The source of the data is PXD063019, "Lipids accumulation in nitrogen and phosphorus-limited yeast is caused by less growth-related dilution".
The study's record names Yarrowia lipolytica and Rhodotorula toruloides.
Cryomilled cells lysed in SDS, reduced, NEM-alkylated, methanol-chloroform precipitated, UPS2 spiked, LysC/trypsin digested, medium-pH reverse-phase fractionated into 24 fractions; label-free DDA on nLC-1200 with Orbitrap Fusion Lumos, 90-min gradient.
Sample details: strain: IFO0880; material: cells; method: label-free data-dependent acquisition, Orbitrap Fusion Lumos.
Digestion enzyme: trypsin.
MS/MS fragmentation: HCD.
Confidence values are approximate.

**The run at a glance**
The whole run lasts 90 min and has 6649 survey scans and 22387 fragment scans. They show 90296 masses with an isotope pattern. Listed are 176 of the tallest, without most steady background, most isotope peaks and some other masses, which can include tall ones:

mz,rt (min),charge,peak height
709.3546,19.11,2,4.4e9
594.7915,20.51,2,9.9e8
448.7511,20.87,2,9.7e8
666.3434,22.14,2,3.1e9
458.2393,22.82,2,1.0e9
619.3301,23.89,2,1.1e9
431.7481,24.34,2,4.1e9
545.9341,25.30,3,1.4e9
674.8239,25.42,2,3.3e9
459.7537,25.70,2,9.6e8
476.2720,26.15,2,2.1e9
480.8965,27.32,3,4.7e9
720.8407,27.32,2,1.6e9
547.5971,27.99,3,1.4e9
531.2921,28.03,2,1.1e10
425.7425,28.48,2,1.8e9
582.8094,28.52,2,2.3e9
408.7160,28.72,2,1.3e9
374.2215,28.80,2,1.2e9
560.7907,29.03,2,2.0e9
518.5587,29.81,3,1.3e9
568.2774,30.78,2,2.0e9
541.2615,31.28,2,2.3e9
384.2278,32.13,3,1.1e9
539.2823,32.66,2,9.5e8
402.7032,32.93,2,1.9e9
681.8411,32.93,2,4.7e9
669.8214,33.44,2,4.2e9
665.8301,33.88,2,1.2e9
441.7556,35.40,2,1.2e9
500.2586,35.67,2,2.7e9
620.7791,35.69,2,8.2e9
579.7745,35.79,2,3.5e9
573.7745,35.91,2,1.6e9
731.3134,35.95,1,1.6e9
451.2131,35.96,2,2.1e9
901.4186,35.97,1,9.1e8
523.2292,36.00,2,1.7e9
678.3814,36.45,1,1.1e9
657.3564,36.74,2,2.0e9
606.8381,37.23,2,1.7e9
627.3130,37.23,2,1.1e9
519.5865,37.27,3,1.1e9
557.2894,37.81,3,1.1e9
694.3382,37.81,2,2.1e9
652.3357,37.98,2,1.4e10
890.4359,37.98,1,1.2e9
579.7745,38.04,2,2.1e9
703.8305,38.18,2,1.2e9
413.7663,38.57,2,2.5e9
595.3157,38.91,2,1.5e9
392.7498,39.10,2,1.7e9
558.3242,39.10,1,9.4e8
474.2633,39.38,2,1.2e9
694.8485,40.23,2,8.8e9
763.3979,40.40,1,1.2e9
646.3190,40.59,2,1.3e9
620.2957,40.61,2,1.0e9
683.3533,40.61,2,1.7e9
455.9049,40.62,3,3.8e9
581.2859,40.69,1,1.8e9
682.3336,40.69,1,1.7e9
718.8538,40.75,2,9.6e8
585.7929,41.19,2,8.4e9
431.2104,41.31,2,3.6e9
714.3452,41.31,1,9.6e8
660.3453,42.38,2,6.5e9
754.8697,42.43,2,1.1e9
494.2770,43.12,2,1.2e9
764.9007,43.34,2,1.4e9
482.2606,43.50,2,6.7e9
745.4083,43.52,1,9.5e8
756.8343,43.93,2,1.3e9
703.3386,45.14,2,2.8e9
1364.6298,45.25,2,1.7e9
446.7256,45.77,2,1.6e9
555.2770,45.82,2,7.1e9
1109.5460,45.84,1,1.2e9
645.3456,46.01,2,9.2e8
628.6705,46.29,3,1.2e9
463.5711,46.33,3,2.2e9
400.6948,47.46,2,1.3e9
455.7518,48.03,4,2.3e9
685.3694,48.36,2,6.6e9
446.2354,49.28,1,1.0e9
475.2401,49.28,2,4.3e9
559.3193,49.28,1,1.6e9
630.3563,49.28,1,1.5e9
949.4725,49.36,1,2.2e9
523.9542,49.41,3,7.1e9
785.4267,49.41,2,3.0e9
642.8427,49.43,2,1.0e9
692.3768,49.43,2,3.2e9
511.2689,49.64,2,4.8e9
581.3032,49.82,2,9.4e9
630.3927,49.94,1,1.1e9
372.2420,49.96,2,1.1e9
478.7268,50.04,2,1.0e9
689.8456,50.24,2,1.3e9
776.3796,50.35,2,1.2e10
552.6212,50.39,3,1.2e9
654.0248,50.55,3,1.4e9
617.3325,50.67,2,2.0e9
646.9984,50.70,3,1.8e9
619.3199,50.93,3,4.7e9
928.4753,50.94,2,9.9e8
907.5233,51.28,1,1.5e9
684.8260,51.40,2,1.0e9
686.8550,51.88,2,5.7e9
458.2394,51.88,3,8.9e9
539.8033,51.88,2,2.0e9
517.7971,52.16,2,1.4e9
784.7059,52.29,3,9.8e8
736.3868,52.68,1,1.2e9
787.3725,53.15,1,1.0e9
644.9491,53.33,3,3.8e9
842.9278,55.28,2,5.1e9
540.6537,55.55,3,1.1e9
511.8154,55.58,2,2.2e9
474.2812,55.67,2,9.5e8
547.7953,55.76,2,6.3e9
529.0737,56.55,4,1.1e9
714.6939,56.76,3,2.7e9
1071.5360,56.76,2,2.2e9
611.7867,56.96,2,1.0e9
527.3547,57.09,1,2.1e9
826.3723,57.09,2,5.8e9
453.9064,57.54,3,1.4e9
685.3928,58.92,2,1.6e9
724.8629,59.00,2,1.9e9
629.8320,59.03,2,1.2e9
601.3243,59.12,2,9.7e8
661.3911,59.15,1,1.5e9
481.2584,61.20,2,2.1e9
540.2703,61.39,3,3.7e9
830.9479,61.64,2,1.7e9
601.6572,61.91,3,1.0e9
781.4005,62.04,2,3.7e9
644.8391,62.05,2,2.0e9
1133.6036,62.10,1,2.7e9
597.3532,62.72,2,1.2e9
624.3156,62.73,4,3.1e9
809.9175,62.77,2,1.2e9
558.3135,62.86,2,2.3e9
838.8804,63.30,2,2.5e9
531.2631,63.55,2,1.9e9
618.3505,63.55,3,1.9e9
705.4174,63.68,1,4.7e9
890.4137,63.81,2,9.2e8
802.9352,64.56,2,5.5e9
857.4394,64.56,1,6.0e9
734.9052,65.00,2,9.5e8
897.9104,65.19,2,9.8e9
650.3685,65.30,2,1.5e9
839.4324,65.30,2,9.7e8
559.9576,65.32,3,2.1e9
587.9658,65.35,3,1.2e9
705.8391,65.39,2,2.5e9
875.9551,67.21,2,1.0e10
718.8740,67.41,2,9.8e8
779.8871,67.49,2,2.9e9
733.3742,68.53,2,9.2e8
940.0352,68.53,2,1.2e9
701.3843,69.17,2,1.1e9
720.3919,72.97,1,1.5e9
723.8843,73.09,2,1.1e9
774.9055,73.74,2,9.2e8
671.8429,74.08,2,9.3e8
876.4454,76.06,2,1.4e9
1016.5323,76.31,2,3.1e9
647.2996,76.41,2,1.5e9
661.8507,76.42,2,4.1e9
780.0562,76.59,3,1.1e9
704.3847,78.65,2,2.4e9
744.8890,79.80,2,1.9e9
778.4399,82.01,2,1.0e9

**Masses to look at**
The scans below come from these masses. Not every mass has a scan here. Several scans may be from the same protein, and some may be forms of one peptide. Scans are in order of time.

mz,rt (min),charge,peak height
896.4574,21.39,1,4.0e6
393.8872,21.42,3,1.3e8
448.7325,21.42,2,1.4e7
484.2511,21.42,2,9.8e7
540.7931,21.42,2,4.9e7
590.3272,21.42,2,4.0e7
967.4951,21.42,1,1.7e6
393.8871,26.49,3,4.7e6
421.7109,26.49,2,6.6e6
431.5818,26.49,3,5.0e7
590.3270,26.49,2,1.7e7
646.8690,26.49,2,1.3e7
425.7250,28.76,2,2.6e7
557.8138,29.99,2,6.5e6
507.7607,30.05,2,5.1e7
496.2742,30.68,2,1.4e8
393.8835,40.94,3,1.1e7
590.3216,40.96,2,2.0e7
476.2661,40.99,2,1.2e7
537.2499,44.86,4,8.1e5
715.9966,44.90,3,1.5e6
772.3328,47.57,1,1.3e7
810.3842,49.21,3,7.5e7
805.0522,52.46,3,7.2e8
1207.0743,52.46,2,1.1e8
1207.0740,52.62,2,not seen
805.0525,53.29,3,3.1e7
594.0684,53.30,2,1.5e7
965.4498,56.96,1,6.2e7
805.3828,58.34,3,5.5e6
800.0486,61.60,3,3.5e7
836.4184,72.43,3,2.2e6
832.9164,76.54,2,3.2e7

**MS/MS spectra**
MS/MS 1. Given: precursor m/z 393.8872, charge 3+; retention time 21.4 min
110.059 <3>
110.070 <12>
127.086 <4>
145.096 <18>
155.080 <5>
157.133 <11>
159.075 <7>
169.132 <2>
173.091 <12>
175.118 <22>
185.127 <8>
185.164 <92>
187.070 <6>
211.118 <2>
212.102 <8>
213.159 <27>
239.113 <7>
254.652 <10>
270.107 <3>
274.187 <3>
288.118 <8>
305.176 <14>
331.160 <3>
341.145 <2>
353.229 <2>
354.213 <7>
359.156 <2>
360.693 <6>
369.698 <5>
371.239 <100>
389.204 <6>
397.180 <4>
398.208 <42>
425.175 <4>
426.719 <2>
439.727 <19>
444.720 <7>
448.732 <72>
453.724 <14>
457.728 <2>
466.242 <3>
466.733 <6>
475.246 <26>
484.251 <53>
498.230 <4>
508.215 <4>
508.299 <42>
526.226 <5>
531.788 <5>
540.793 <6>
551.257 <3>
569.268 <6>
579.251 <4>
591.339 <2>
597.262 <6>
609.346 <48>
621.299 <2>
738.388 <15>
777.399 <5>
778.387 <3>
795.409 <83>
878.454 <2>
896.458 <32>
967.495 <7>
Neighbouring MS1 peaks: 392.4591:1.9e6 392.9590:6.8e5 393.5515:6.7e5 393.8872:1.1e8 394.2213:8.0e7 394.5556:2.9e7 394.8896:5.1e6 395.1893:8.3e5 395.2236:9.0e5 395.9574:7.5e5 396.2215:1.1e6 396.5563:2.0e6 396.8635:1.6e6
Call: VLATGETHPVR
Confidence: high, 99%
Annotation: 110.070 (immonium H), 145.096 (internal-AT-CO), 155.080 (internal-AT-H2O), 157.133 (internal-LA-CO), 159.075 (internal-TG), 173.091 (internal-AT), 175.118 (y1), 185.127 (internal-LA), 185.164 (a2), 187.070 (internal-GE), 211.118 (internal-TH-CO), 213.159 (b2), 239.113 (internal-TH), 254.652 (y4²⁺), 270.107 (internal-TGE-H2O), 274.187 (y2), 288.118 (internal-TGE), 305.176 (y5²⁺), 353.229 (y3-H2O), 354.213 (y3-NH3), 359.156 (internal-ATGE), 360.693 (y6-H2O²⁺), 369.698 (y6²⁺), 371.239 (y3), 389.204 (y7-H2O²⁺), 398.208 (y7²⁺), 425.175 (internal-GETH), 439.727 (y8-H2O²⁺), 448.732 (y8²⁺), 475.246 (y9-H2O²⁺), 484.251 (y9²⁺), 508.299 (y4), 531.788 (y10-H2O²⁺), 540.793 (y10²⁺), 591.339 (y5-H2O), 609.346 (y5), 738.388 (y6), 777.399 (y7-H2O), 778.387 (y7-NH3), 795.409 (y7), 878.454 (y8-H2O), 896.458 (y8), 967.495 (y9)

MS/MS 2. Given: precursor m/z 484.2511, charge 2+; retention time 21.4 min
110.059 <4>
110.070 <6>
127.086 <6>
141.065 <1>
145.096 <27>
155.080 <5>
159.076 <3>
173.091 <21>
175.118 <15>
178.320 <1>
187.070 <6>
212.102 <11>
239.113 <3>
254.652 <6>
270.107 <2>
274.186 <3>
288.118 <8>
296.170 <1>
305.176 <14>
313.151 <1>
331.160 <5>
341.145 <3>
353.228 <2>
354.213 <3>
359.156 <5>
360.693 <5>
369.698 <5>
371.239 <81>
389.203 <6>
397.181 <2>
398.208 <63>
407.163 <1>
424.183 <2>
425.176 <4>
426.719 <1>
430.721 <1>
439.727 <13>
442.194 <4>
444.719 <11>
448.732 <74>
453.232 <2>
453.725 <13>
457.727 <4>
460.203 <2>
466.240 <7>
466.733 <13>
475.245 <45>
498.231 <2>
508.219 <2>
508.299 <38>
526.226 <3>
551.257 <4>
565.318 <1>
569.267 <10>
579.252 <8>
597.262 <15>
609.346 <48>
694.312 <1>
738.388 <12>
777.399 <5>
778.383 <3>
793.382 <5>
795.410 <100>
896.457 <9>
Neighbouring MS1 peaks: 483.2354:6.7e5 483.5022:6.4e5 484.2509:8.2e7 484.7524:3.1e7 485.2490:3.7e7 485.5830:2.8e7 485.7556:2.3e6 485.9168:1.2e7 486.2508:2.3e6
Against scan 1, the neutral mass is about 212.15 Da lighter. The two peak together, so the shorter may have broken off the longer in the ion source. The peaks in common include that scan's y5, y5²⁺, y6, y6²⁺, y7, y7²⁺, y8 and y8²⁺.
Call: ATGETHPVR
Confidence: high, 99%
Annotation: 110.070 (immonium H), 141.065 (internal-TG-H2O), 145.096 (a2), 155.080 (b2-H2O), 159.076 (internal-TG), 173.091 (b2), 175.118 (y1), 187.070 (internal-GE), 212.102 (b3-H2O), 239.113 (internal-TH), 254.652 (y4²⁺), 270.107 (internal-TGE-H2O), 274.186 (y2), 288.118 (internal-TGE), 296.170 (y5-H2O²⁺), 305.176 (y5²⁺), 331.160 (a4), 341.145 (b4-H2O), 353.228 (y3-H2O), 354.213 (y3-NH3), 359.156 (b4), 360.693 (y6-H2O²⁺), 369.698 (y6²⁺), 371.239 (y3), 389.203 (y7-H2O²⁺), 398.208 (y7²⁺), 425.176 (internal-GETH), 439.727 (y8-H2O²⁺), 442.194 (b5-H2O), 448.732 (y8²⁺), 460.203 (b5), 475.245 (parent-H2O²⁺), 508.299 (y4), 569.267 (a6), 579.252 (b6-H2O), 597.262 (b6), 609.346 (y5), 694.312 (b7), 738.388 (y6), 777.399 (y7-H2O), 778.383 (y7-NH3), 793.382 (b8), 795.410 (y7), 896.457 (y8)

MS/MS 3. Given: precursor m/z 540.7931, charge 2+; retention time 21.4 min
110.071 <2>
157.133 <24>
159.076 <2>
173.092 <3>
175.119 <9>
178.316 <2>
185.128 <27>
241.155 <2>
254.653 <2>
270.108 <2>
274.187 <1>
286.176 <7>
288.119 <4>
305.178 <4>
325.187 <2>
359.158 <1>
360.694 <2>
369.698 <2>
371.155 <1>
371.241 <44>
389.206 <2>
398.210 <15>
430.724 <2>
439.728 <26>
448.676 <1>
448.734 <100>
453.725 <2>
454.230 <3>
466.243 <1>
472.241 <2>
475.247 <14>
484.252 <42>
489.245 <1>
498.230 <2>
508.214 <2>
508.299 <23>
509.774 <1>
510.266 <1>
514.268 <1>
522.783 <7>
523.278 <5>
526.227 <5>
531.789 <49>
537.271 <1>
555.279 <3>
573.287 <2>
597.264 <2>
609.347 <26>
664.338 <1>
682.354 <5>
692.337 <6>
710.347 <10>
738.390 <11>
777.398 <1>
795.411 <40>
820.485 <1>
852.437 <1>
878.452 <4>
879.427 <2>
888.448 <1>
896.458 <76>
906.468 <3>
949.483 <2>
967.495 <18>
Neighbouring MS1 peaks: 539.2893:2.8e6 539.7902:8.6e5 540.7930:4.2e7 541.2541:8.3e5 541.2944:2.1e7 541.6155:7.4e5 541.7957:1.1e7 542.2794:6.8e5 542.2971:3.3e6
Relative to scan 1, the neutral mass is about 99.07 Da lighter. The two peak together, so the shorter may have broken off the longer in the ion source. Shared peaks include that scan's y6, y6²⁺, y7, y7²⁺, y8, y8²⁺, y9 and y9²⁺.
Call: LATGETHPVR
Confidence: high, 99%
Annotation: 110.071 (immonium H), 157.133 (a2), 159.076 (internal-TG), 173.092 (internal-AT), 175.119 (y1), 185.128 (b2), 270.108 (internal-TGE-H2O), 274.187 (y2), 286.176 (b3), 288.119 (internal-TGE), 305.178 (y5²⁺), 325.187 (b4-H2O), 359.158 (internal-ATGE), 360.694 (y6-H2O²⁺), 369.698 (y6²⁺), 371.241 (y3), 389.206 (y7-H2O²⁺), 398.210 (y7²⁺), 439.728 (y8-H2O²⁺), 448.734 (y8²⁺), 454.230 (b5-H2O), 472.241 (b5), 475.247 (y9-H2O²⁺), 484.252 (y9²⁺), 508.299 (y4), 531.789 (parent-H2O²⁺), 555.279 (b6-H2O), 573.287 (b6), 609.347 (y5), 682.354 (a7), 692.337 (b7-H2O), 710.347 (b7), 738.390 (y6), 777.398 (y7-H2O), 795.411 (y7), 878.452 (y8-H2O), 879.427 (y8-NH3), 896.458 (y8), 906.468 (b9), 949.483 (y9-H2O), 967.495 (y9)

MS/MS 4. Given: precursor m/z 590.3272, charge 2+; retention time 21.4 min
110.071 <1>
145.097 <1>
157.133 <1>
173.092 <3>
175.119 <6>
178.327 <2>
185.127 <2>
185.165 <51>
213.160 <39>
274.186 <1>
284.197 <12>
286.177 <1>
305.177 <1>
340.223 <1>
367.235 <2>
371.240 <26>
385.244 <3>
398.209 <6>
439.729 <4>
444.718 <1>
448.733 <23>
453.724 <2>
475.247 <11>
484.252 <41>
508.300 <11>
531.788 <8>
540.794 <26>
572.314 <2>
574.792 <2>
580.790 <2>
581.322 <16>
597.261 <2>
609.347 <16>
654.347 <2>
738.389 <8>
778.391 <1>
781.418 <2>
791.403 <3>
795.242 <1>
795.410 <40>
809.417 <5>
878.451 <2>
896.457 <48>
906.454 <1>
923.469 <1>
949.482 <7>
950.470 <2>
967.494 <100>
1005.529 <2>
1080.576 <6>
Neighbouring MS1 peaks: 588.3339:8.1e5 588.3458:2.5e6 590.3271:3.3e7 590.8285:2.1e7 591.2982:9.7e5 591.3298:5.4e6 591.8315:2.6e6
Same neutral mass as scan 1, at another charge and at about the same time. Shared peaks include that scan's y6, y7, y7²⁺, y8, y8²⁺, y9, y9²⁺ and y10²⁺.
Call: VLATGETHPVR
Confidence: high, 99%
Annotation: 110.071 (immonium H), 145.097 (internal-AT-CO), 157.133 (internal-LA-CO), 173.092 (internal-AT), 175.119 (y1), 185.127 (internal-LA), 185.165 (a2), 213.160 (b2), 274.186 (y2), 284.197 (b3), 286.177 (internal-LAT), 305.177 (y5²⁺), 367.235 (b4-H2O), 371.240 (y3), 385.244 (b4), 398.209 (y7²⁺), 439.729 (y8-H2O²⁺), 448.733 (y8²⁺), 475.247 (y9-H2O²⁺), 484.252 (y9²⁺), 508.300 (y4), 531.788 (y10-H2O²⁺), 540.794 (y10²⁺), 581.322 (parent-H2O²⁺), 609.347 (y5), 654.347 (b7-H2O), 738.389 (y6), 778.391 (y7-NH3), 781.418 (a8), 791.403 (b8-H2O), 795.410 (y7), 809.417 (b8), 878.451 (y8-H2O), 896.457 (y8), 949.482 (y9-H2O), 950.470 (y9-NH3), 967.494 (y9), 1005.529 (b10), 1080.576 (y10)

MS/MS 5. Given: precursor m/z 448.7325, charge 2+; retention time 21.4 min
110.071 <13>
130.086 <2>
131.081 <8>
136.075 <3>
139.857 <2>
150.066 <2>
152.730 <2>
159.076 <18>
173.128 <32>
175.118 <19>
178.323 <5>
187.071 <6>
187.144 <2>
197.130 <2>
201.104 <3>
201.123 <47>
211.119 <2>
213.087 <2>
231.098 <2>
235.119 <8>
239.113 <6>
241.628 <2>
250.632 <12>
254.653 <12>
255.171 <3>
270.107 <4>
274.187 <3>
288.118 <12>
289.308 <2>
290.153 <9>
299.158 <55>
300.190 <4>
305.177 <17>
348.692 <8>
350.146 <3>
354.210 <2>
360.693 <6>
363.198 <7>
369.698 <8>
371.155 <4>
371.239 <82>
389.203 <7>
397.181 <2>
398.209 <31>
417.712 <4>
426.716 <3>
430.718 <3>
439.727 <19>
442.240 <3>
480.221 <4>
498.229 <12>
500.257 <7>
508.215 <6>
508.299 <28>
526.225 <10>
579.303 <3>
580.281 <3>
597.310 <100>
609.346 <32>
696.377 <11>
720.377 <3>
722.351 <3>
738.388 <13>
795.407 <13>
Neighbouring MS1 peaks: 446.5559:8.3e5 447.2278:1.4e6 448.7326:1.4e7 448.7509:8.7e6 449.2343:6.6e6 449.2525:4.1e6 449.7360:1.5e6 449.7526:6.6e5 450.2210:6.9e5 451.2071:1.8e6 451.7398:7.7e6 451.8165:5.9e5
Compared with scan 2, this peptide measures about 71.04 Da lighter. The two peak together, so the shorter may have broken off the longer in the ion source. Recurring here: scan 2's y4, y4²⁺, y5, y5²⁺, y6, y6²⁺, y7 and y7²⁺. Moved by the same mass: that scan's b4 to 288.118 (b3 here), b6 to 526.225 (b5 here), b8 to 722.351 (b7 here).
Call: TGETHPVR
Confidence: high, 99%
Annotation: 110.071 (immonium H), 131.081 (a2), 159.076 (b2), 175.118 (y1), 187.071 (internal-GE), 197.130 (internal-PV), 211.119 (internal-TH-CO), 213.087 (internal-ET-H2O), 231.098 (internal-ET), 235.119 (internal-HP), 239.113 (internal-TH), 254.653 (y4²⁺), 270.107 (b3-H2O), 274.187 (y2), 288.118 (b3), 305.177 (y5²⁺), 354.210 (y3-NH3), 360.693 (y6-H2O²⁺), 369.698 (y6²⁺), 371.155 (b4-H2O), 371.239 (y3), 389.203 (y7-H2O²⁺), 398.209 (y7²⁺), 439.727 (parent-H2O²⁺), 498.229 (a5), 508.215 (b5-H2O), 508.299 (y4), 526.225 (b5), 609.346 (y5), 720.377 (y6-H2O), 722.351 (b7), 738.388 (y6), 795.407 (y7)

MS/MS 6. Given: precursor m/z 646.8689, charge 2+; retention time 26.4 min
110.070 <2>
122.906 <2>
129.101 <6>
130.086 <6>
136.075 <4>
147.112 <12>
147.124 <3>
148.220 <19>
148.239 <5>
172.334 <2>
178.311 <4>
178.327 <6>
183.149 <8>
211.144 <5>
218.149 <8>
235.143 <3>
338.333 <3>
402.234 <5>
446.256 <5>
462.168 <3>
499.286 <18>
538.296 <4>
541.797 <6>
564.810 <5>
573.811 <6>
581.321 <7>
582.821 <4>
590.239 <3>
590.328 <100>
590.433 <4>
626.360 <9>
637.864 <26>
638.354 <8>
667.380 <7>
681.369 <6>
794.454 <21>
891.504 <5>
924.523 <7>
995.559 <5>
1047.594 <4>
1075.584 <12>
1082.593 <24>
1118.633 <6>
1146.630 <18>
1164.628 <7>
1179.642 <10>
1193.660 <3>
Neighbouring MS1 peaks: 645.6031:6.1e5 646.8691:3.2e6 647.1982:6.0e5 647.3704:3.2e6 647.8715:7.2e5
Call: LPSATRPAPPSAK
Confidence: high, 99%
Annotation: 129.101 (y1-H2O), 130.086 (y1-NH3), 147.112 (y1), 183.149 (a2), 211.144 (b2), 218.149 (y2), 402.234 (y4), 446.256 (b9²⁺), 499.286 (y5), 538.296 (b11²⁺), 541.797 (y11²⁺), 564.810 (b12-H2O²⁺), 573.811 (b12²⁺), 581.321 (y12-H2O²⁺), 590.328 (y12²⁺), 626.360 (b6), 637.864 (parent-H2O²⁺), 638.354 (parent-NH3²⁺), 667.380 (y7), 794.454 (b8), 891.504 (b9), 924.523 (y9), 995.559 (y10), 1047.594 (a11), 1075.584 (b11), 1082.593 (y11), 1118.633 (a12), 1146.630 (b12), 1179.642 (y12)

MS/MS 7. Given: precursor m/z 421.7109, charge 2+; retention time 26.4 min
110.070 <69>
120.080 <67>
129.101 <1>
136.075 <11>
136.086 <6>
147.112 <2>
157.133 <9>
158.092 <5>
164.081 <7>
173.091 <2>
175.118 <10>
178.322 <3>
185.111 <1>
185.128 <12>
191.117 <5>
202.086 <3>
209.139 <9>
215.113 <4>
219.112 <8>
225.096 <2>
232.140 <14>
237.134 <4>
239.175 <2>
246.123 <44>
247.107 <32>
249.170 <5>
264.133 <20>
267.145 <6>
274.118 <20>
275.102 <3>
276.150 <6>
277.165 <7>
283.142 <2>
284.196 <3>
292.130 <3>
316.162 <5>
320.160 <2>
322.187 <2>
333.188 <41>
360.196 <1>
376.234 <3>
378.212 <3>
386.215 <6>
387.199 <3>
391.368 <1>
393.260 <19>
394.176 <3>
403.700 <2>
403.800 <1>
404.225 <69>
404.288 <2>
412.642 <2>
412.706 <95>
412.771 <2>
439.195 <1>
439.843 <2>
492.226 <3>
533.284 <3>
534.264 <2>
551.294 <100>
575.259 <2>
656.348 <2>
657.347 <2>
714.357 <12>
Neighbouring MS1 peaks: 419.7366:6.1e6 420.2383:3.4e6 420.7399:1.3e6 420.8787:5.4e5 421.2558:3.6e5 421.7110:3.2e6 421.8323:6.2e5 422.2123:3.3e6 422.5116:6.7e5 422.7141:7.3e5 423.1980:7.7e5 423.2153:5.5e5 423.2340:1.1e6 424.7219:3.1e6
Call: QYFATGR
Confidence: high, 99%
Annotation: 120.080 (immonium F), 136.075 (immonium Y), 158.092 (y1-NH3), 173.091 (internal-AT), 175.118 (y1), 191.117 (internal-FA-CO), 215.113 (y2-NH3), 219.112 (internal-FA), 232.140 (y2), 264.133 (a2), 267.145 (y5-H2O²⁺), 274.118 (b2-H2O), 275.102 (b2-NH3), 276.150 (y5²⁺), 292.130 (b2), 316.162 (y3-NH3), 320.160 (internal-FAT), 333.188 (y3), 386.215 (y4-H2O), 387.199 (y4-NH3), 404.225 (y4), 412.706 (parent-H2O²⁺), 439.195 (b3), 492.226 (b4-H2O), 533.284 (y5-H2O), 534.264 (y5-NH3), 551.294 (y5), 714.357 (y6)

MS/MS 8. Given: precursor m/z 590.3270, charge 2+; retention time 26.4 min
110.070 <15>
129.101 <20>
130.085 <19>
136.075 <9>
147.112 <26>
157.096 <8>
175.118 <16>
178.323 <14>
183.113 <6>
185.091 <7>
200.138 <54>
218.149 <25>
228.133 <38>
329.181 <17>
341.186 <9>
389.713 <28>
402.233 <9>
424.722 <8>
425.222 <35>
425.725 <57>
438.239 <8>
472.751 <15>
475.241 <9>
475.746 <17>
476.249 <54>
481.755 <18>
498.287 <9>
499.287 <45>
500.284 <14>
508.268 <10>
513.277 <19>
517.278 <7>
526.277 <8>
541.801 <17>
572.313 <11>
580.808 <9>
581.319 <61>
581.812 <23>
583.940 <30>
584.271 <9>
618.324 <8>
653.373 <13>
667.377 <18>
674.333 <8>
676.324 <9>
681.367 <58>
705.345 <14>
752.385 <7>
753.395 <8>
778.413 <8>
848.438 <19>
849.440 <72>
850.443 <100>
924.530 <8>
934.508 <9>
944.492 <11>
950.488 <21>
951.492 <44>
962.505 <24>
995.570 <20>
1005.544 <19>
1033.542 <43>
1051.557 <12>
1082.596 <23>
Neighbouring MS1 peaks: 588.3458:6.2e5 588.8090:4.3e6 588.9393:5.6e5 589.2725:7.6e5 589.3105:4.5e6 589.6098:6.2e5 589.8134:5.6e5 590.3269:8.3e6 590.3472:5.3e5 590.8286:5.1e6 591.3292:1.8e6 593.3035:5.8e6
Relative to scan 6, this peptide measures about 113.08 Da lighter. The two peak together, so the shorter may have broken off the longer in the ion source. Shared peaks include scan 6's y2, y4, y5, y7, y9, y10, y11 and y11²⁺. Shifted by that mass, divided by the ion's charge: scan 6's b6 to 513.277 (b5 here), b8 to 681.367 (b7 here), b9 to 778.413 (b8 here), b9²⁺ to 389.713 (b8²⁺ here), b11 to 962.505 (b10 here).
Call: PSATRPAPPSAK
Confidence: high, 99%
Annotation: 129.101 (y1-H2O), 130.085 (y1-NH3), 147.112 (y1), 157.096 (a2), 185.091 (b2), 200.138 (y2-H2O), 218.149 (y2), 228.133 (a3), 341.186 (b7²⁺), 389.713 (b8²⁺), 402.233 (y4), 438.239 (b9²⁺), 472.751 (b10-H2O²⁺), 481.755 (b10²⁺), 498.287 (y10²⁺), 499.287 (y5), 508.268 (b11-H2O²⁺), 513.277 (b5), 517.278 (b11²⁺), 541.801 (y11²⁺), 581.319 (parent-H2O²⁺), 581.812 (parent-NH3²⁺), 653.373 (a7), 667.377 (y7), 681.367 (b7), 778.413 (b8), 924.530 (y9), 934.508 (a10), 944.492 (b10-H2O), 962.505 (b10), 995.570 (y10), 1005.544 (a11), 1033.542 (b11), 1082.596 (y11)

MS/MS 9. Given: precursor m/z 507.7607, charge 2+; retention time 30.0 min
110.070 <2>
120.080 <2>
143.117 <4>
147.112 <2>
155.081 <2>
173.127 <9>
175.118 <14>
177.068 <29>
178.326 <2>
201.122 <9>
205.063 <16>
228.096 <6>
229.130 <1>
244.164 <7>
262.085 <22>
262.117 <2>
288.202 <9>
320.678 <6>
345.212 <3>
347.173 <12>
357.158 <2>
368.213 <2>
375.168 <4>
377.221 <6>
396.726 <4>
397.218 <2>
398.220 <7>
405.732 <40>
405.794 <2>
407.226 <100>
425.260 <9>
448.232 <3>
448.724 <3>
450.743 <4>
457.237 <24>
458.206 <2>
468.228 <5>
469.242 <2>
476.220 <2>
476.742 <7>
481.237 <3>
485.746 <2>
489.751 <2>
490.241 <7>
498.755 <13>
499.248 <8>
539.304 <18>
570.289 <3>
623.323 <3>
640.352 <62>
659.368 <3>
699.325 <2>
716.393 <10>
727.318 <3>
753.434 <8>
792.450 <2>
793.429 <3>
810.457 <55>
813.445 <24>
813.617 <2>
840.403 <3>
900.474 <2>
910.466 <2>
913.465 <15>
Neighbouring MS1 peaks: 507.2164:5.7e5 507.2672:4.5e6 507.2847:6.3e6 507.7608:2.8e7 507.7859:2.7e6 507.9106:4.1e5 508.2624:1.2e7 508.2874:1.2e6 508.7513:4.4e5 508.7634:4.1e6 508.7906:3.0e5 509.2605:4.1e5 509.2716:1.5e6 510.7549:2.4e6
Call: TCGLTNHIR
Confidence: high, 99%
Annotation: 110.070 (immonium H), 175.118 (y1), 177.068 (a2), 205.063 (b2), 262.085 (b3), 288.202 (y2), 320.678 (y5²⁺), 347.173 (a4), 357.158 (b4-H2O), 368.213 (y6-H2O²⁺), 375.168 (b4), 377.221 (y6²⁺), 396.726 (y7-H2O²⁺), 397.218 (y7-NH3²⁺), 405.732 (y7²⁺), 425.260 (y3), 448.232 (y8-H2O²⁺), 448.724 (y8-NH3²⁺), 457.237 (y8²⁺), 458.206 (b5-H2O), 476.220 (b5), 498.755 (parent-H2O²⁺), 499.248 (parent-NH3²⁺), 539.304 (y4), 623.323 (y5-NH3), 640.352 (y5), 699.325 (a7), 727.318 (b7), 753.434 (y6), 792.450 (y7-H2O), 793.429 (y7-NH3), 810.457 (y7), 840.403 (b8), 913.465 (y8)

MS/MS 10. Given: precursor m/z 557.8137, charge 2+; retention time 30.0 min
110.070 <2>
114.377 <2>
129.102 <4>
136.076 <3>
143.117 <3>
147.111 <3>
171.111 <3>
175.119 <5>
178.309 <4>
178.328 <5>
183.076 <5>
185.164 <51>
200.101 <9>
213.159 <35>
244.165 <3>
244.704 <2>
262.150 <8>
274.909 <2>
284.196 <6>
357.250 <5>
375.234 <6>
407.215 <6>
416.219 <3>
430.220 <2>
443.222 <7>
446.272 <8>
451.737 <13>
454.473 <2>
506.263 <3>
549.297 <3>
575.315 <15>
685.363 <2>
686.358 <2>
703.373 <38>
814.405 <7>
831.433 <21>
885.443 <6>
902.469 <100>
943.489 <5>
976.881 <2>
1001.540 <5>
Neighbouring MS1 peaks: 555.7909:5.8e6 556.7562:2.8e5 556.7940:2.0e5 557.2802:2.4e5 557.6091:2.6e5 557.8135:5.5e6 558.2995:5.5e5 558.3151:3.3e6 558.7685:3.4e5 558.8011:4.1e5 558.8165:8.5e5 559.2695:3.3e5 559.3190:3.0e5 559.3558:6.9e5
Call: LVAQQEALSR
Confidence: high, 99%
Annotation: 143.117 (internal-VA-CO), 171.111 (internal-VA), 175.119 (y1), 185.164 (a2), 200.101 (internal-AQ), 213.159 (b2), 262.150 (y2), 284.196 (b3), 375.234 (y3), 407.215 (y7-H2O²⁺), 416.219 (y7²⁺), 443.222 (y8-NH3²⁺), 446.272 (y4), 451.737 (y8²⁺), 549.297 (parent-NH3²⁺), 575.315 (y5), 685.363 (y6-H2O), 703.373 (y6), 814.405 (y7-NH3), 831.433 (y7), 885.443 (y8-NH3), 902.469 (y8), 1001.540 (y9)

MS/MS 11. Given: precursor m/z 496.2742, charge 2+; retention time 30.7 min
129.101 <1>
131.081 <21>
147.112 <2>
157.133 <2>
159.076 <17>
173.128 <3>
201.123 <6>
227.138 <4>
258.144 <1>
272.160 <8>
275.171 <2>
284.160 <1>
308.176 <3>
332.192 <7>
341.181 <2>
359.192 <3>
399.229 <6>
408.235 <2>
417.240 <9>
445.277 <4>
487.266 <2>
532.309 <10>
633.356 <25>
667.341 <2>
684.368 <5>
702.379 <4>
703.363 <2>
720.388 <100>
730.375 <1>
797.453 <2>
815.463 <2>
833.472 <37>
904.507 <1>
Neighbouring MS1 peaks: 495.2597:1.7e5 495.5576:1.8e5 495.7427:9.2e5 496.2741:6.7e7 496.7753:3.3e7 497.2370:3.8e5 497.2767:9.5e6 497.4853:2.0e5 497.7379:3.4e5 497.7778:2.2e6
Call: SALSLGAGSTK
Confidence: medium, 70%
Annotation: 129.101 (y1-H2O), 131.081 (a2), 147.112 (y1), 159.076 (b2), 173.128 (internal-LS-CO), 201.123 (internal-LS), 258.144 (internal-SLG), 272.160 (b3), 308.176 (y7-H2O²⁺), 341.181 (b4-H2O), 359.192 (b4), 408.235 (y9-H2O²⁺), 417.240 (y9²⁺), 487.266 (parent-H2O²⁺), 633.356 (y7), 702.379 (y8-H2O), 703.363 (y8-NH3), 720.388 (y8), 815.463 (y9-H2O), 833.472 (y9), 904.507 (y10)

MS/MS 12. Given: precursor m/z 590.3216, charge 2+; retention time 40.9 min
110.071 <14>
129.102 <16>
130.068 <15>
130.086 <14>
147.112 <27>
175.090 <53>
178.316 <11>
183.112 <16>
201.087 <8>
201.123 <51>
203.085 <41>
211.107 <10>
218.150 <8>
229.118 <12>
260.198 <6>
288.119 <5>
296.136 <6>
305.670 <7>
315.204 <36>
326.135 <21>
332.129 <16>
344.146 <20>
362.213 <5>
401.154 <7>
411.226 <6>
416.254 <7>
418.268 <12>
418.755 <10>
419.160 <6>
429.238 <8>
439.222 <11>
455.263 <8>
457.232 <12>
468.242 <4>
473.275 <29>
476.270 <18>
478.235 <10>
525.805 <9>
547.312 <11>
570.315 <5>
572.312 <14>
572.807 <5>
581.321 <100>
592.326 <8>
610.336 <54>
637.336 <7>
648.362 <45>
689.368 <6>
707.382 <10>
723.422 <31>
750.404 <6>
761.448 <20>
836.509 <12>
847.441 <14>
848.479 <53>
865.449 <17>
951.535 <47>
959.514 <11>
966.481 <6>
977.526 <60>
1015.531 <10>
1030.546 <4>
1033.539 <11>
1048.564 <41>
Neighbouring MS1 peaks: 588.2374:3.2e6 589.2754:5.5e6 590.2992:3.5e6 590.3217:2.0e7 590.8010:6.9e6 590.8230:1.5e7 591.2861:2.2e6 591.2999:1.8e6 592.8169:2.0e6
Call: EVDLLHGTPAK
Confidence: high, 99%
Annotation: 110.071 (immonium H), 129.102 (y1-H2O), 130.086 (y1-NH3), 147.112 (y1), 201.123 (a2), 211.107 (b2-H2O), 218.150 (y2), 229.118 (b2), 296.136 (internal-HGT), 305.670 (y6²⁺), 315.204 (y3), 326.135 (b3-H2O), 344.146 (b3), 362.213 (y7²⁺), 416.254 (y4), 418.755 (y8²⁺), 429.238 (a4), 439.222 (b4-H2O), 455.263 (y5-H2O), 457.232 (b4), 473.275 (y5), 476.270 (y9²⁺), 525.805 (y10²⁺), 570.315 (b5), 581.321 (parent-H2O²⁺), 592.326 (y6-H2O), 610.336 (y6), 689.368 (b6-H2O), 707.382 (b6), 723.422 (y7), 836.509 (y8), 847.441 (b8-H2O), 865.449 (b8), 951.535 (y9), 1015.531 (b10-H2O), 1033.539 (b10)

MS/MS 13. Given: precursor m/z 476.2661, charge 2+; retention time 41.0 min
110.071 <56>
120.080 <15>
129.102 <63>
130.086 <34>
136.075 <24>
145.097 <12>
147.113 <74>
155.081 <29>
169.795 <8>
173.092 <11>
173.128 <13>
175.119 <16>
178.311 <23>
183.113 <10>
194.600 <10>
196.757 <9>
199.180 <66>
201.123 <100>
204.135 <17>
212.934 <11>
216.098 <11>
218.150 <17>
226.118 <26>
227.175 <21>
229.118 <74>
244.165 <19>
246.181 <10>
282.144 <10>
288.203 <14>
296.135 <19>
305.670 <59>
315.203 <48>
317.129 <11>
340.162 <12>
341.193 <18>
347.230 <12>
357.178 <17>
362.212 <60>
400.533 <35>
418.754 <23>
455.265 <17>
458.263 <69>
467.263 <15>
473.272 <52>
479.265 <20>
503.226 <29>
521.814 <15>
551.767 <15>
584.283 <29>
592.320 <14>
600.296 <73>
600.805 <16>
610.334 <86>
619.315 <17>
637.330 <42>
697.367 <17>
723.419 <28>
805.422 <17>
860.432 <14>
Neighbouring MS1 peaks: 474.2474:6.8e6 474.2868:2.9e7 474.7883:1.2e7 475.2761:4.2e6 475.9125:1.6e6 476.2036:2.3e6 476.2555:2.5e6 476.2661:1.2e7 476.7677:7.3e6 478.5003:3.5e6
Compared with scan 12, the neutral mass is about 228.11 Da lighter. The two peak together, so the shorter may have broken off the longer in the ion source. The peaks in common include scan 12's y2, y3, y5, y6, y6²⁺, y7, y7²⁺ and y8²⁺. Shifted by that mass: scan 12's b4 to 229.118 (b2 here), b6 to 479.265 (b4 here), b8 to 637.330 (b6 here), b10 to 805.422 (b8 here).
Call: DLLHGTPAK
Confidence: high, 99%
Annotation: 110.071 (immonium H), 129.102 (y1-H2O), 130.086 (y1-NH3), 147.113 (y1), 199.180 (internal-LL-CO), 201.123 (a2), 218.150 (y2), 227.175 (internal-LL), 229.118 (b2), 296.135 (internal-HGT), 305.670 (y6²⁺), 315.203 (y3), 362.212 (y7²⁺), 418.754 (y8²⁺), 455.265 (y5-H2O), 467.263 (parent-H2O²⁺), 473.272 (y5), 479.265 (b4), 592.320 (y6-H2O), 610.334 (y6), 619.315 (b6-H2O), 637.330 (b6), 723.419 (y7), 805.422 (b8)

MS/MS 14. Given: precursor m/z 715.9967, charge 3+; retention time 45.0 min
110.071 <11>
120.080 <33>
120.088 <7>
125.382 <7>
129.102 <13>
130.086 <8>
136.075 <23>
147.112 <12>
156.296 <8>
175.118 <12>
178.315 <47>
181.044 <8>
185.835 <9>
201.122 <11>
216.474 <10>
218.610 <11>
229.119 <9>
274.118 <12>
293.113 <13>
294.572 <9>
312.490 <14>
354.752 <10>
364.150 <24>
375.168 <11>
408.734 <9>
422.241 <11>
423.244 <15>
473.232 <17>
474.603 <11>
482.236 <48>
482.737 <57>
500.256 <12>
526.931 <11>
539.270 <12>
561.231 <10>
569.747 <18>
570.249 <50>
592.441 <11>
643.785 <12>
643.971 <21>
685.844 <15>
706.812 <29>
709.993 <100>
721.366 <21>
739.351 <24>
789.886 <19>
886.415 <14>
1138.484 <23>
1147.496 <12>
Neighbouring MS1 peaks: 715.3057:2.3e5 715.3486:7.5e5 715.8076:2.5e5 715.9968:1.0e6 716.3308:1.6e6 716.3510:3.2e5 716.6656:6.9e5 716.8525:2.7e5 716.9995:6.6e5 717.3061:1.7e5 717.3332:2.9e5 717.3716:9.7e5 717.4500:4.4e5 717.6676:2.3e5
Call: ESYGMHASNGILFNHESPR
Confidence: fairly high, 90%
Annotation: 110.071 (immonium H), 120.080 (immonium F), 136.075 (immonium Y), 175.118 (y1), 500.256 (y8²⁺), 643.971 (y17³⁺), 685.844 (y12²⁺), 709.993 (parent-H2O³⁺), 721.366 (y13²⁺), 739.351 (y6), 789.886 (y14²⁺), 886.415 (y7), 1147.496 (b11)

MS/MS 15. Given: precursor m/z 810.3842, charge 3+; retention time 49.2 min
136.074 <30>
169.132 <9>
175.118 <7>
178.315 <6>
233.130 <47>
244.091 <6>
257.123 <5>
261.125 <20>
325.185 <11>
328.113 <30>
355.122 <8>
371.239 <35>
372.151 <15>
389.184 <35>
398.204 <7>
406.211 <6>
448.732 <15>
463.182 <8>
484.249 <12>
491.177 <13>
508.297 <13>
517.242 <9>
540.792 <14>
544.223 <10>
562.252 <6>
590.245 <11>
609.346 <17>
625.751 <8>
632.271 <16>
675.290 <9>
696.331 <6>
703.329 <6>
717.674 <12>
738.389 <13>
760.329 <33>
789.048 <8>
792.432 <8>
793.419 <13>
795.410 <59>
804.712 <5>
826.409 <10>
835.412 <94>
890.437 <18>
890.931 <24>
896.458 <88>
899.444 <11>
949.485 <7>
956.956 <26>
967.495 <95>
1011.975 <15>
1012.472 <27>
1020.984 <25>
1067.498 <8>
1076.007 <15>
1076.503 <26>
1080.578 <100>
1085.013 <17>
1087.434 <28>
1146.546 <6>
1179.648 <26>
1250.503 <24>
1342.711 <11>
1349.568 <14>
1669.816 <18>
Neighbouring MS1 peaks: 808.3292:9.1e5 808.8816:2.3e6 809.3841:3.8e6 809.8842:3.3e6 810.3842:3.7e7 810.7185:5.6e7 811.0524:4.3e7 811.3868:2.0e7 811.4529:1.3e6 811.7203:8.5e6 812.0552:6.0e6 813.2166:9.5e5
Against scan 4, the neutral mass is about 1249.49 Da heavier. The peaks in common include scan 4's y7, y7²⁺, y8, y8²⁺, y9, y9²⁺, y10 and y10²⁺.
Call: M(ox)LQQDQPDDYVLATGETHPVR
Confidence: high, 99%
Annotation: 136.074 (immonium Y), 175.118 (y1), 233.130 (a2), 244.091 (internal-QD), 257.123 (internal-QQ), 261.125 (b2), 325.185 (b3-CH4SO), 328.113 (internal-PDD), 371.239 (y3), 372.151 (internal-QQD), 389.184 (b3), 398.204 (y7²⁺), 448.732 (y8²⁺), 484.249 (y9²⁺), 491.177 (internal-PDDY), 508.297 (y4), 517.242 (b4), 540.792 (y10²⁺), 590.245 (internal-PDDYV), 609.346 (y5), 632.271 (b5), 696.331 (b6-CH4SO), 703.329 (internal-PDDYVL), 738.389 (y6), 760.329 (b6), 789.048 (parent-CH4SO³⁺), 795.410 (y7), 804.712 (parent-NH3³⁺), 826.409 (y15-H2O²⁺), 835.412 (y15²⁺), 890.437 (y16-H2O²⁺), 890.931 (y16-NH3²⁺), 896.458 (y8), 899.444 (y16²⁺), 949.485 (y9-H2O), 956.956 (y17²⁺), 967.495 (y9), 1011.975 (y18-H2O²⁺), 1012.472 (y18-NH3²⁺), 1020.984 (y18²⁺), 1076.007 (y19-H2O²⁺), 1076.503 (y19-NH3²⁺), 1080.578 (y10), 1085.013 (y19²⁺), 1087.434 (b9), 1179.648 (y11), 1250.503 (b10), 1342.711 (y12), 1349.568 (b11), 1669.816 (y15)

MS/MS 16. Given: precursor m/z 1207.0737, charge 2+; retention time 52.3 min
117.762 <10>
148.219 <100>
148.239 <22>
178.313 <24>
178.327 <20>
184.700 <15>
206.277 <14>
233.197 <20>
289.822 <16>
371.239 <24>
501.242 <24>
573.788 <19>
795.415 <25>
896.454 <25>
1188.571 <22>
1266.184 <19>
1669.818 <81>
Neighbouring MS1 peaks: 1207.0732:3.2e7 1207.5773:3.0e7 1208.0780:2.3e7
Relative to scan 15, the neutral mass is about 16.00 Da lighter. The peaks in common include that scan's y3, y7, y8 and y15. Moved by the same mass: scan 15's b4 to 501.242.
Call: MLQQDQPDDYVLATGETHPVR
Confidence: fairly high, 90%
Annotation: 371.239 (y3), 501.242 (b4), 795.415 (y7), 896.454 (y8), 1669.818 (y15)

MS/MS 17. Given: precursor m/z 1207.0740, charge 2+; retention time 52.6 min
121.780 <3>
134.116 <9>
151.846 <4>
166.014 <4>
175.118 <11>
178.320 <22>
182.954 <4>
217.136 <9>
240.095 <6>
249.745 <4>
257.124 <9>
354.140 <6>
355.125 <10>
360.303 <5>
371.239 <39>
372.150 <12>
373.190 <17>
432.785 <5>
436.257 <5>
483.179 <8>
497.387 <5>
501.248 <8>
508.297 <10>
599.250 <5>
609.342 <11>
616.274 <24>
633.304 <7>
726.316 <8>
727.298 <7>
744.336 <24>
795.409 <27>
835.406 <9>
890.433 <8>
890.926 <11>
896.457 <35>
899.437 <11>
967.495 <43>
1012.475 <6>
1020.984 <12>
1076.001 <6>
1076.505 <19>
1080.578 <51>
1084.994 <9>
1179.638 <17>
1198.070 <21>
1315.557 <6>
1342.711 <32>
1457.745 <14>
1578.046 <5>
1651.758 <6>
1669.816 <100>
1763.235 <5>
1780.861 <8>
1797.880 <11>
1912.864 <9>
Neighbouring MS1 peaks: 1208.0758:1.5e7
The same precursor as scan 16 and at about the same time. Recurring here: scan 16's b4, y3, y7, y8 and y15.
Call: MLQQDQPDDYVLATGETHPVR
Confidence: high, 99%
Annotation: 175.118 (y1), 217.136 (a2), 257.124 (internal-QQ), 371.239 (y3), 372.150 (internal-QQD), 373.190 (b3), 501.248 (b4), 508.297 (y4), 599.250 (b5-NH3), 609.342 (y5), 616.274 (b5), 726.316 (b6-H2O), 727.298 (b6-NH3), 744.336 (b6), 795.409 (y7), 835.406 (y15²⁺), 890.433 (y16-H2O²⁺), 890.926 (y16-NH3²⁺), 896.457 (y8), 899.437 (y16²⁺), 967.495 (y9), 1012.475 (y18-NH3²⁺), 1020.984 (y18²⁺), 1076.001 (y19-H2O²⁺), 1076.505 (y19-NH3²⁺), 1080.578 (y10), 1179.638 (y11), 1198.070 (parent-H2O²⁺), 1315.557 (b11-H2O), 1342.711 (y12), 1457.745 (y13), 1669.816 (y15), 1780.861 (y16-NH3), 1797.880 (y16)

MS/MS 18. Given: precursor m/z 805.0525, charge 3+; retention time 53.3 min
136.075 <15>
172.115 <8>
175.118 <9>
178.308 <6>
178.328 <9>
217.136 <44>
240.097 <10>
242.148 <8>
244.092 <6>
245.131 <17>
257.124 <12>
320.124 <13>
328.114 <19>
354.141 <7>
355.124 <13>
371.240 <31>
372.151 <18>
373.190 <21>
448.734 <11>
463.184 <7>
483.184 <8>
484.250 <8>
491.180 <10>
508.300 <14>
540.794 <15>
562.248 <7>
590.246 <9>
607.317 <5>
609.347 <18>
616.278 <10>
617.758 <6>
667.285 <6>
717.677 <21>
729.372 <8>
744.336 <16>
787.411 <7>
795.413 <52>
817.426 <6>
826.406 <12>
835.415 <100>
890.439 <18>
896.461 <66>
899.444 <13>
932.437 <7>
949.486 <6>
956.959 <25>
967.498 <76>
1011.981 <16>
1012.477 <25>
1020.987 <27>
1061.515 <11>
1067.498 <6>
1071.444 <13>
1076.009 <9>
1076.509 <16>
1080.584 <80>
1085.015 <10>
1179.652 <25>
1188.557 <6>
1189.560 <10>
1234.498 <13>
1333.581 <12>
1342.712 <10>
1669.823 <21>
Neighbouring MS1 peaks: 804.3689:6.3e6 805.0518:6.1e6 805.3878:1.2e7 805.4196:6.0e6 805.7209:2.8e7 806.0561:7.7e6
The same neutral mass as scan 17, in a different charge state. Shared peaks include that scan's y9, y10, y11, y12, y15, y15²⁺, y16²⁺ and y18²⁺.
Call: MLQQDQPDDYVLATGETHPVR
Confidence: high, 99%
Annotation: 136.075 (immonium Y), 175.118 (y1), 217.136 (a2), 244.092 (internal-QD), 245.131 (b2), 257.124 (internal-QQ), 328.114 (internal-PDD), 371.240 (y3), 372.151 (internal-QQD), 373.190 (b3), 448.734 (y8²⁺), 484.250 (y9²⁺), 491.180 (internal-PDDY), 508.300 (y4), 540.794 (y10²⁺), 590.246 (internal-PDDYV), 609.347 (y5), 616.278 (b5), 729.372 (y13²⁺), 744.336 (b6), 795.413 (y7), 826.406 (y15-H2O²⁺), 835.415 (y15²⁺), 890.439 (y16-H2O²⁺), 896.461 (y8), 899.444 (y16²⁺), 949.486 (y9-H2O), 956.959 (y17²⁺), 967.498 (y9), 1011.981 (y18-H2O²⁺), 1012.477 (y18-NH3²⁺), 1020.987 (y18²⁺), 1071.444 (b9), 1076.009 (y19-H2O²⁺), 1076.509 (y19-NH3²⁺), 1080.584 (y10), 1085.015 (y19²⁺), 1179.652 (y11), 1234.498 (b10), 1333.581 (b11), 1342.712 (y12), 1669.823 (y15)

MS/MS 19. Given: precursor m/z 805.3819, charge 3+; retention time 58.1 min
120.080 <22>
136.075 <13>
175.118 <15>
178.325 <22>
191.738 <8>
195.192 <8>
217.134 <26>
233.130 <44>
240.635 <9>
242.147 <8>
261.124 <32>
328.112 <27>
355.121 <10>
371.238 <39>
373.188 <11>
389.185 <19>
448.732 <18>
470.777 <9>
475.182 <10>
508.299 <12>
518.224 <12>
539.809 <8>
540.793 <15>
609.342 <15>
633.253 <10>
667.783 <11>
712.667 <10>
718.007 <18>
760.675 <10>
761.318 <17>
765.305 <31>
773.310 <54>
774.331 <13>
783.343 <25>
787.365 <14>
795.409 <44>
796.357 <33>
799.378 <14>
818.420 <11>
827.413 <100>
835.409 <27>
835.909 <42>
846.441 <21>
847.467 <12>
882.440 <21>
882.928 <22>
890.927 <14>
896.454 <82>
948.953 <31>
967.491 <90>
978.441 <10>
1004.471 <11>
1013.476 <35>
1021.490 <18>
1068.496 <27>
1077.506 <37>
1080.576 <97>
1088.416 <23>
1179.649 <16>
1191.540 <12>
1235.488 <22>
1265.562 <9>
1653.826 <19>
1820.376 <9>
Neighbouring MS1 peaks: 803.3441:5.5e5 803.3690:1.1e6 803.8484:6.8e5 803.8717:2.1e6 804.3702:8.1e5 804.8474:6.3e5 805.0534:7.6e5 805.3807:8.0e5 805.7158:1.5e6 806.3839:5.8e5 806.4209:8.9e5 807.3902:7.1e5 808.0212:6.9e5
Relative to scan 4, the neutral mass is about 1234.48 Da heavier. Recurring here: that scan's y4, y5, y7, y8, y8²⁺, y9, y10 and y10²⁺.
Call: M(ox)LQQ(deam)DQPDDFVLATGETHPVR
Confidence: high, 99%
Annotation: 120.080 (immonium F), 175.118 (y1), 233.130 (a2), 242.147 (internal-LQ), 261.124 (b2), 328.112 (internal-PDD), 371.238 (y3), 389.185 (b3), 448.732 (y8²⁺), 475.182 (internal-PDDF), 508.299 (y4), 518.224 (b4), 540.793 (y10²⁺), 609.342 (y5), 633.253 (b5), 761.318 (b6), 795.409 (y7), 799.378 (parent-H2O³⁺), 827.413 (y15²⁺), 882.440 (y16-H2O²⁺), 882.928 (y16-NH3²⁺), 896.454 (y8), 948.953 (y17²⁺), 967.491 (y9), 1004.471 (y18-H2O²⁺), 1013.476 (y18²⁺), 1068.496 (y19-H2O²⁺), 1077.506 (y19²⁺), 1080.576 (y10), 1088.416 (b9), 1179.649 (y11), 1235.488 (b10), 1653.826 (y15)

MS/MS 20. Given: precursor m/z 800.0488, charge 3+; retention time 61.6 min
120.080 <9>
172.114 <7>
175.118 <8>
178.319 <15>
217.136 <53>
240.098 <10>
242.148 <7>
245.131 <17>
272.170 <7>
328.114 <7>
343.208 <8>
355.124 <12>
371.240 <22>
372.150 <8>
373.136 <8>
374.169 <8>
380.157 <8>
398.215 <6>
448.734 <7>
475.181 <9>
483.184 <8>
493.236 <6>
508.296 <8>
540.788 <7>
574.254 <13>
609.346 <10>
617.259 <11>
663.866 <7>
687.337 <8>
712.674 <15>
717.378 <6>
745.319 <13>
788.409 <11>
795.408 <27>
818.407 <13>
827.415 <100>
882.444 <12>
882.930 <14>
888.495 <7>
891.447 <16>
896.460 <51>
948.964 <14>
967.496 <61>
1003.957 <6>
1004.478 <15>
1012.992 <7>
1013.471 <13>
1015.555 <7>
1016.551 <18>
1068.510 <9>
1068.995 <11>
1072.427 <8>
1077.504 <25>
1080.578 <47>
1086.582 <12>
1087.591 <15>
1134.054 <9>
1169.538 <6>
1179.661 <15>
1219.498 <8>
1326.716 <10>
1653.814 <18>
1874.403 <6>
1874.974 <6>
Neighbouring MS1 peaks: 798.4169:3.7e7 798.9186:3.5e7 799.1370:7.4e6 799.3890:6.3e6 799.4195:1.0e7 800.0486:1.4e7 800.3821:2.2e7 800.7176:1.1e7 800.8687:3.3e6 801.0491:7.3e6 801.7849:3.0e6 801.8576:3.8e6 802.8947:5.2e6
Relative to scan 19, this peptide measures about 16.00 Da lighter. The peaks in common include scan 19's y9, y10, y10²⁺, y11, y15, y15²⁺, y17²⁺ and y19²⁺. Moved by the same mass: scan 19's b2 to 245.131, b5 to 617.259, b6 to 745.319, b9 to 1072.427, b10 to 1219.498.
Call: MLQ(deam)QDQPDDFVLATGETHPVR
Confidence: medium, 80%
Next best: MLQQ(deam)DQPDDFVLATGETHPVR - very low, 20%
The doubt is over which residue is modified.
Annotation (best match): 120.080 (immonium F), 175.118 (y1), 217.136 (a2), 245.131 (b2), 328.114 (internal-PDD), 371.240 (y3), 372.150 (internal-QDQ), 373.136 (internal-Q(deam)QD), 374.169 (b3), 398.215 (y7²⁺), 448.734 (y8²⁺), 475.181 (internal-PDDF), 508.296 (y4), 540.788 (y10²⁺), 574.254 (internal-PDDFV), 609.346 (y5), 617.259 (b5), 663.866 (y12²⁺), 687.337 (internal-PDDFVL), 745.319 (b6), 795.408 (y7), 818.407 (y15-H2O²⁺), 827.415 (y15²⁺), 882.444 (y16-H2O²⁺), 882.930 (y16-NH3²⁺), 891.447 (y16²⁺), 896.460 (y8), 948.964 (y17²⁺), 967.496 (y9), 1004.478 (y18-NH3²⁺), 1012.992 (y18²⁺), 1068.510 (y19-H2O²⁺), 1068.995 (y19-NH3²⁺), 1072.427 (b9), 1077.504 (y19²⁺), 1080.578 (y10), 1134.054 (y20²⁺), 1179.661 (y11), 1219.498 (b10), 1326.716 (y12), 1653.814 (y15)

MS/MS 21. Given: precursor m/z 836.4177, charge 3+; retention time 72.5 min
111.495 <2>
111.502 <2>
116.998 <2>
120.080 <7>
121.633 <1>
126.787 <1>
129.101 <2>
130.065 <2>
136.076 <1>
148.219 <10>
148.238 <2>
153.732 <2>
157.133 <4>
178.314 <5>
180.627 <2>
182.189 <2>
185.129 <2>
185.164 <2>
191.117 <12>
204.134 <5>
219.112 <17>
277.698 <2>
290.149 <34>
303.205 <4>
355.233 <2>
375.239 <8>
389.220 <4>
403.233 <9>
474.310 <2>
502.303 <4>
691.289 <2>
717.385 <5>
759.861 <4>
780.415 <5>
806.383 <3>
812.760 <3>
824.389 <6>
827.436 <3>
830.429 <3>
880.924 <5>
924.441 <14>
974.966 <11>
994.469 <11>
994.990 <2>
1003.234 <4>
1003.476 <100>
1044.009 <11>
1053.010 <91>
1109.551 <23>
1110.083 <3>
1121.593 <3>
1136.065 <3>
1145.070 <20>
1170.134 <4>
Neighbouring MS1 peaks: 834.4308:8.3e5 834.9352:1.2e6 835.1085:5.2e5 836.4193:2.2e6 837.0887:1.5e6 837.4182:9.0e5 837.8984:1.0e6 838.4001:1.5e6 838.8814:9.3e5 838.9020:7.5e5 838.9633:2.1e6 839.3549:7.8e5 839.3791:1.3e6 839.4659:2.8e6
Call: AFAIVGTSIEWEGERDTVNEVGK
Confidence: high, 99%
Annotation: 120.080 (immonium F), 129.101 (y1-H2O), 157.133 (internal-AI-CO), 185.129 (internal-AI), 191.117 (a2), 204.134 (y2), 219.112 (b2), 290.149 (b3), 303.205 (y3), 375.239 (a4), 403.233 (b4), 474.310 (a5), 502.303 (b5), 759.861 (y13²⁺), 824.389 (y14²⁺), 880.924 (y15²⁺), 924.441 (y16²⁺), 974.966 (y17²⁺), 994.469 (y18-H2O²⁺), 1003.476 (y18²⁺), 1044.009 (y19-H2O²⁺), 1053.010 (y19²⁺), 1109.551 (y20²⁺), 1136.065 (y21-H2O²⁺), 1145.070 (y21²⁺)

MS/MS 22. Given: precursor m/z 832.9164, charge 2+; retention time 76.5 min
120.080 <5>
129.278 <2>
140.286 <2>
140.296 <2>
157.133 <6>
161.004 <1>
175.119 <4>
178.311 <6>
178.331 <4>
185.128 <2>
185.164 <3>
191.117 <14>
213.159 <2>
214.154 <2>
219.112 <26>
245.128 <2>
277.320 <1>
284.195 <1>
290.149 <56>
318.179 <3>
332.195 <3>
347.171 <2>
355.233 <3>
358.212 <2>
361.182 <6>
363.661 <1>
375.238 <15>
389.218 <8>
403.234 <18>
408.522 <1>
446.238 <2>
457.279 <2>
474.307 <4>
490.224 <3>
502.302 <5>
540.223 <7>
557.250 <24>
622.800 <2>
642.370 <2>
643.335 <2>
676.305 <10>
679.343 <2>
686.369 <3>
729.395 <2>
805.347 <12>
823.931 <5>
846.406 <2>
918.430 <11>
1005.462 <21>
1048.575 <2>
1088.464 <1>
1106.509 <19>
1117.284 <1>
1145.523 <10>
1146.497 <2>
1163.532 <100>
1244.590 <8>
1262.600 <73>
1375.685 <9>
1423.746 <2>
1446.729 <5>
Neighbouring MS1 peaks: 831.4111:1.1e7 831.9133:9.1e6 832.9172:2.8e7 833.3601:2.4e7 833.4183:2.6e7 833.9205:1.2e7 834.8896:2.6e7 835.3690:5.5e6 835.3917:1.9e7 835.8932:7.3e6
Compared with scan 21, the neutral mass is about 842.41 Da lighter. The peaks in common include scan 21's b2, b3, b4 and b5.
Call: AFAIVGTSIEWEGER
Confidence: high, 99%
Annotation: 120.080 (immonium F), 157.133 (internal-AI-CO), 175.119 (y1), 185.128 (internal-AI), 185.164 (internal-IV-CO), 191.117 (a2), 213.159 (internal-IV), 219.112 (b2), 284.195 (internal-AIV), 290.149 (b3), 332.195 (internal-FAI), 361.182 (y3), 375.238 (a4), 403.234 (b4), 474.307 (a5), 490.224 (y4), 502.302 (b5), 622.800 (y11-H2O²⁺), 676.305 (y5), 679.343 (y12-H2O²⁺), 729.395 (b8-H2O), 805.347 (y6), 918.430 (y7), 1005.462 (y8), 1106.509 (y9), 1145.523 (y10-H2O), 1146.497 (y10-NH3), 1163.532 (y10), 1244.590 (y11-H2O), 1262.600 (y11), 1375.685 (y12), 1446.729 (y13)

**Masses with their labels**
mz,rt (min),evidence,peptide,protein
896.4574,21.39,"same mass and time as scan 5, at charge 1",TGETHPVR,"GDP-mannose 4,6 dehydratase (A0A2S9ZYL1)"
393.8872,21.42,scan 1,VLATGETHPVR,"GDP-mannose 4,6 dehydratase (A0A2S9ZYL1)"
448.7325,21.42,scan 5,TGETHPVR,"GDP-mannose 4,6 dehydratase (A0A2S9ZYL1)"
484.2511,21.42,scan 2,ATGETHPVR,"GDP-mannose 4,6 dehydratase (A0A2S9ZYL1)"
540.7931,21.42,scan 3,LATGETHPVR,"GDP-mannose 4,6 dehydratase (A0A2S9ZYL1)"
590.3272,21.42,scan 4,VLATGETHPVR,"GDP-mannose 4,6 dehydratase (A0A2S9ZYL1)"
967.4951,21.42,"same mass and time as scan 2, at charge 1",ATGETHPVR,"GDP-mannose 4,6 dehydratase (A0A2S9ZYL1)"
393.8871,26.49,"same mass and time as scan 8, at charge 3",PSATRPAPPSAK,ATP-dependent RNA helicase (A0A0K3CPZ5)
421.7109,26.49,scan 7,QYFATGR,ATP-dependent RNA helicase (A0A0K3CPZ5)
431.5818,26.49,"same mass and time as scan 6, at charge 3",LPSATRPAPPSAK,ATP-dependent RNA helicase (A0A0K3CPZ5)
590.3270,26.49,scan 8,PSATRPAPPSAK,ATP-dependent RNA helicase (A0A0K3CPZ5)
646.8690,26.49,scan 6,LPSATRPAPPSAK,ATP-dependent RNA helicase (A0A0K3CPZ5)
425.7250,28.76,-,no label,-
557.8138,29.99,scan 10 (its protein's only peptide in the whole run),LVAQQEALSR,Cation-transporting P-type ATPase N-terminal domain-containing protein (A0A0K3CBM8) (rests on one peptide)
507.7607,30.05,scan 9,TCGLTNHIR,"GDP-mannose 4,6 dehydratase (A0A2S9ZYL1)"
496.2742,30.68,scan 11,SALSLGAGSTK (uncertain),-
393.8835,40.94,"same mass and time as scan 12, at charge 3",EVDLLHGTPAK,"GDP-mannose 4,6 dehydratase (A0A2S9ZYL1)"
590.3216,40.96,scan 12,EVDLLHGTPAK,"GDP-mannose 4,6 dehydratase (A0A2S9ZYL1)"
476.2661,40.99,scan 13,DLLHGTPAK,"GDP-mannose 4,6 dehydratase (A0A2S9ZYL1)"
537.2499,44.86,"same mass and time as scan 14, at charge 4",ESYGMHASNGILFNHESPR,"a variant or close relative of GDP-mannose 4,6 dehydratase (A0A2S9ZYL1)"
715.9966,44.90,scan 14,ESYGMHASNGILFNHESPR,"a variant or close relative of GDP-mannose 4,6 dehydratase (A0A2S9ZYL1)"
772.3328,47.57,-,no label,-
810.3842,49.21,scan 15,M(ox)LQQDQPDDYVLATGETHPVR,"a variant or close relative of GDP-mannose 4,6 dehydratase (A0A2S9ZYL1)"
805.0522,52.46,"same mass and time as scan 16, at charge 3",MLQQDQPDDYVLATGETHPVR,"a variant or close relative of GDP-mannose 4,6 dehydratase (A0A2S9ZYL1)"
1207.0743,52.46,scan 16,MLQQDQPDDYVLATGETHPVR,"a variant or close relative of GDP-mannose 4,6 dehydratase (A0A2S9ZYL1)"
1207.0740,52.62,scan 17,MLQQDQPDDYVLATGETHPVR,"a variant or close relative of GDP-mannose 4,6 dehydratase (A0A2S9ZYL1)"
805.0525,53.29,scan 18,MLQQDQPDDYVLATGETHPVR,"a variant or close relative of GDP-mannose 4,6 dehydratase (A0A2S9ZYL1)"
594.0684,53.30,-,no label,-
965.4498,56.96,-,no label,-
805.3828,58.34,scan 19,M(ox)LQQ(deam)DQPDDFVLATGETHPVR,"GDP-mannose 4,6 dehydratase (A0A2S9ZYL1)"
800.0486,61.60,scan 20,MLQ(deam)QDQPDDFVLATGETHPVR (site uncertain),"GDP-mannose 4,6 dehydratase (A0A2S9ZYL1)"
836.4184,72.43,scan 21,AFAIVGTSIEWEGERDTVNEVGK,"a variant or close relative of GDP-mannose 4,6 dehydratase (A0A2S9ZYL1)"
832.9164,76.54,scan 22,AFAIVGTSIEWEGER,"a variant or close relative of GDP-mannose 4,6 dehydratase (A0A2S9ZYL1)"

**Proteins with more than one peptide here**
- Scans 1, 2, 3, 4, 5, 9, 12, 13, 14, 15, 16, 17, 18, 19, 20, 21 and 22: 12 peptides of GDP-mannose 4,6 dehydratase (AAT19DRAFT_10989, A0A2S9ZYL1) or of its close relatives.
- Scans 6, 7 and 8: 3 peptides of ATP-dependent RNA helicase (FGENESH: predicted gene_13.221, A0A0K3CPZ5). These scans cover residues 461-473 and 1008-1014 of its 1021 residues.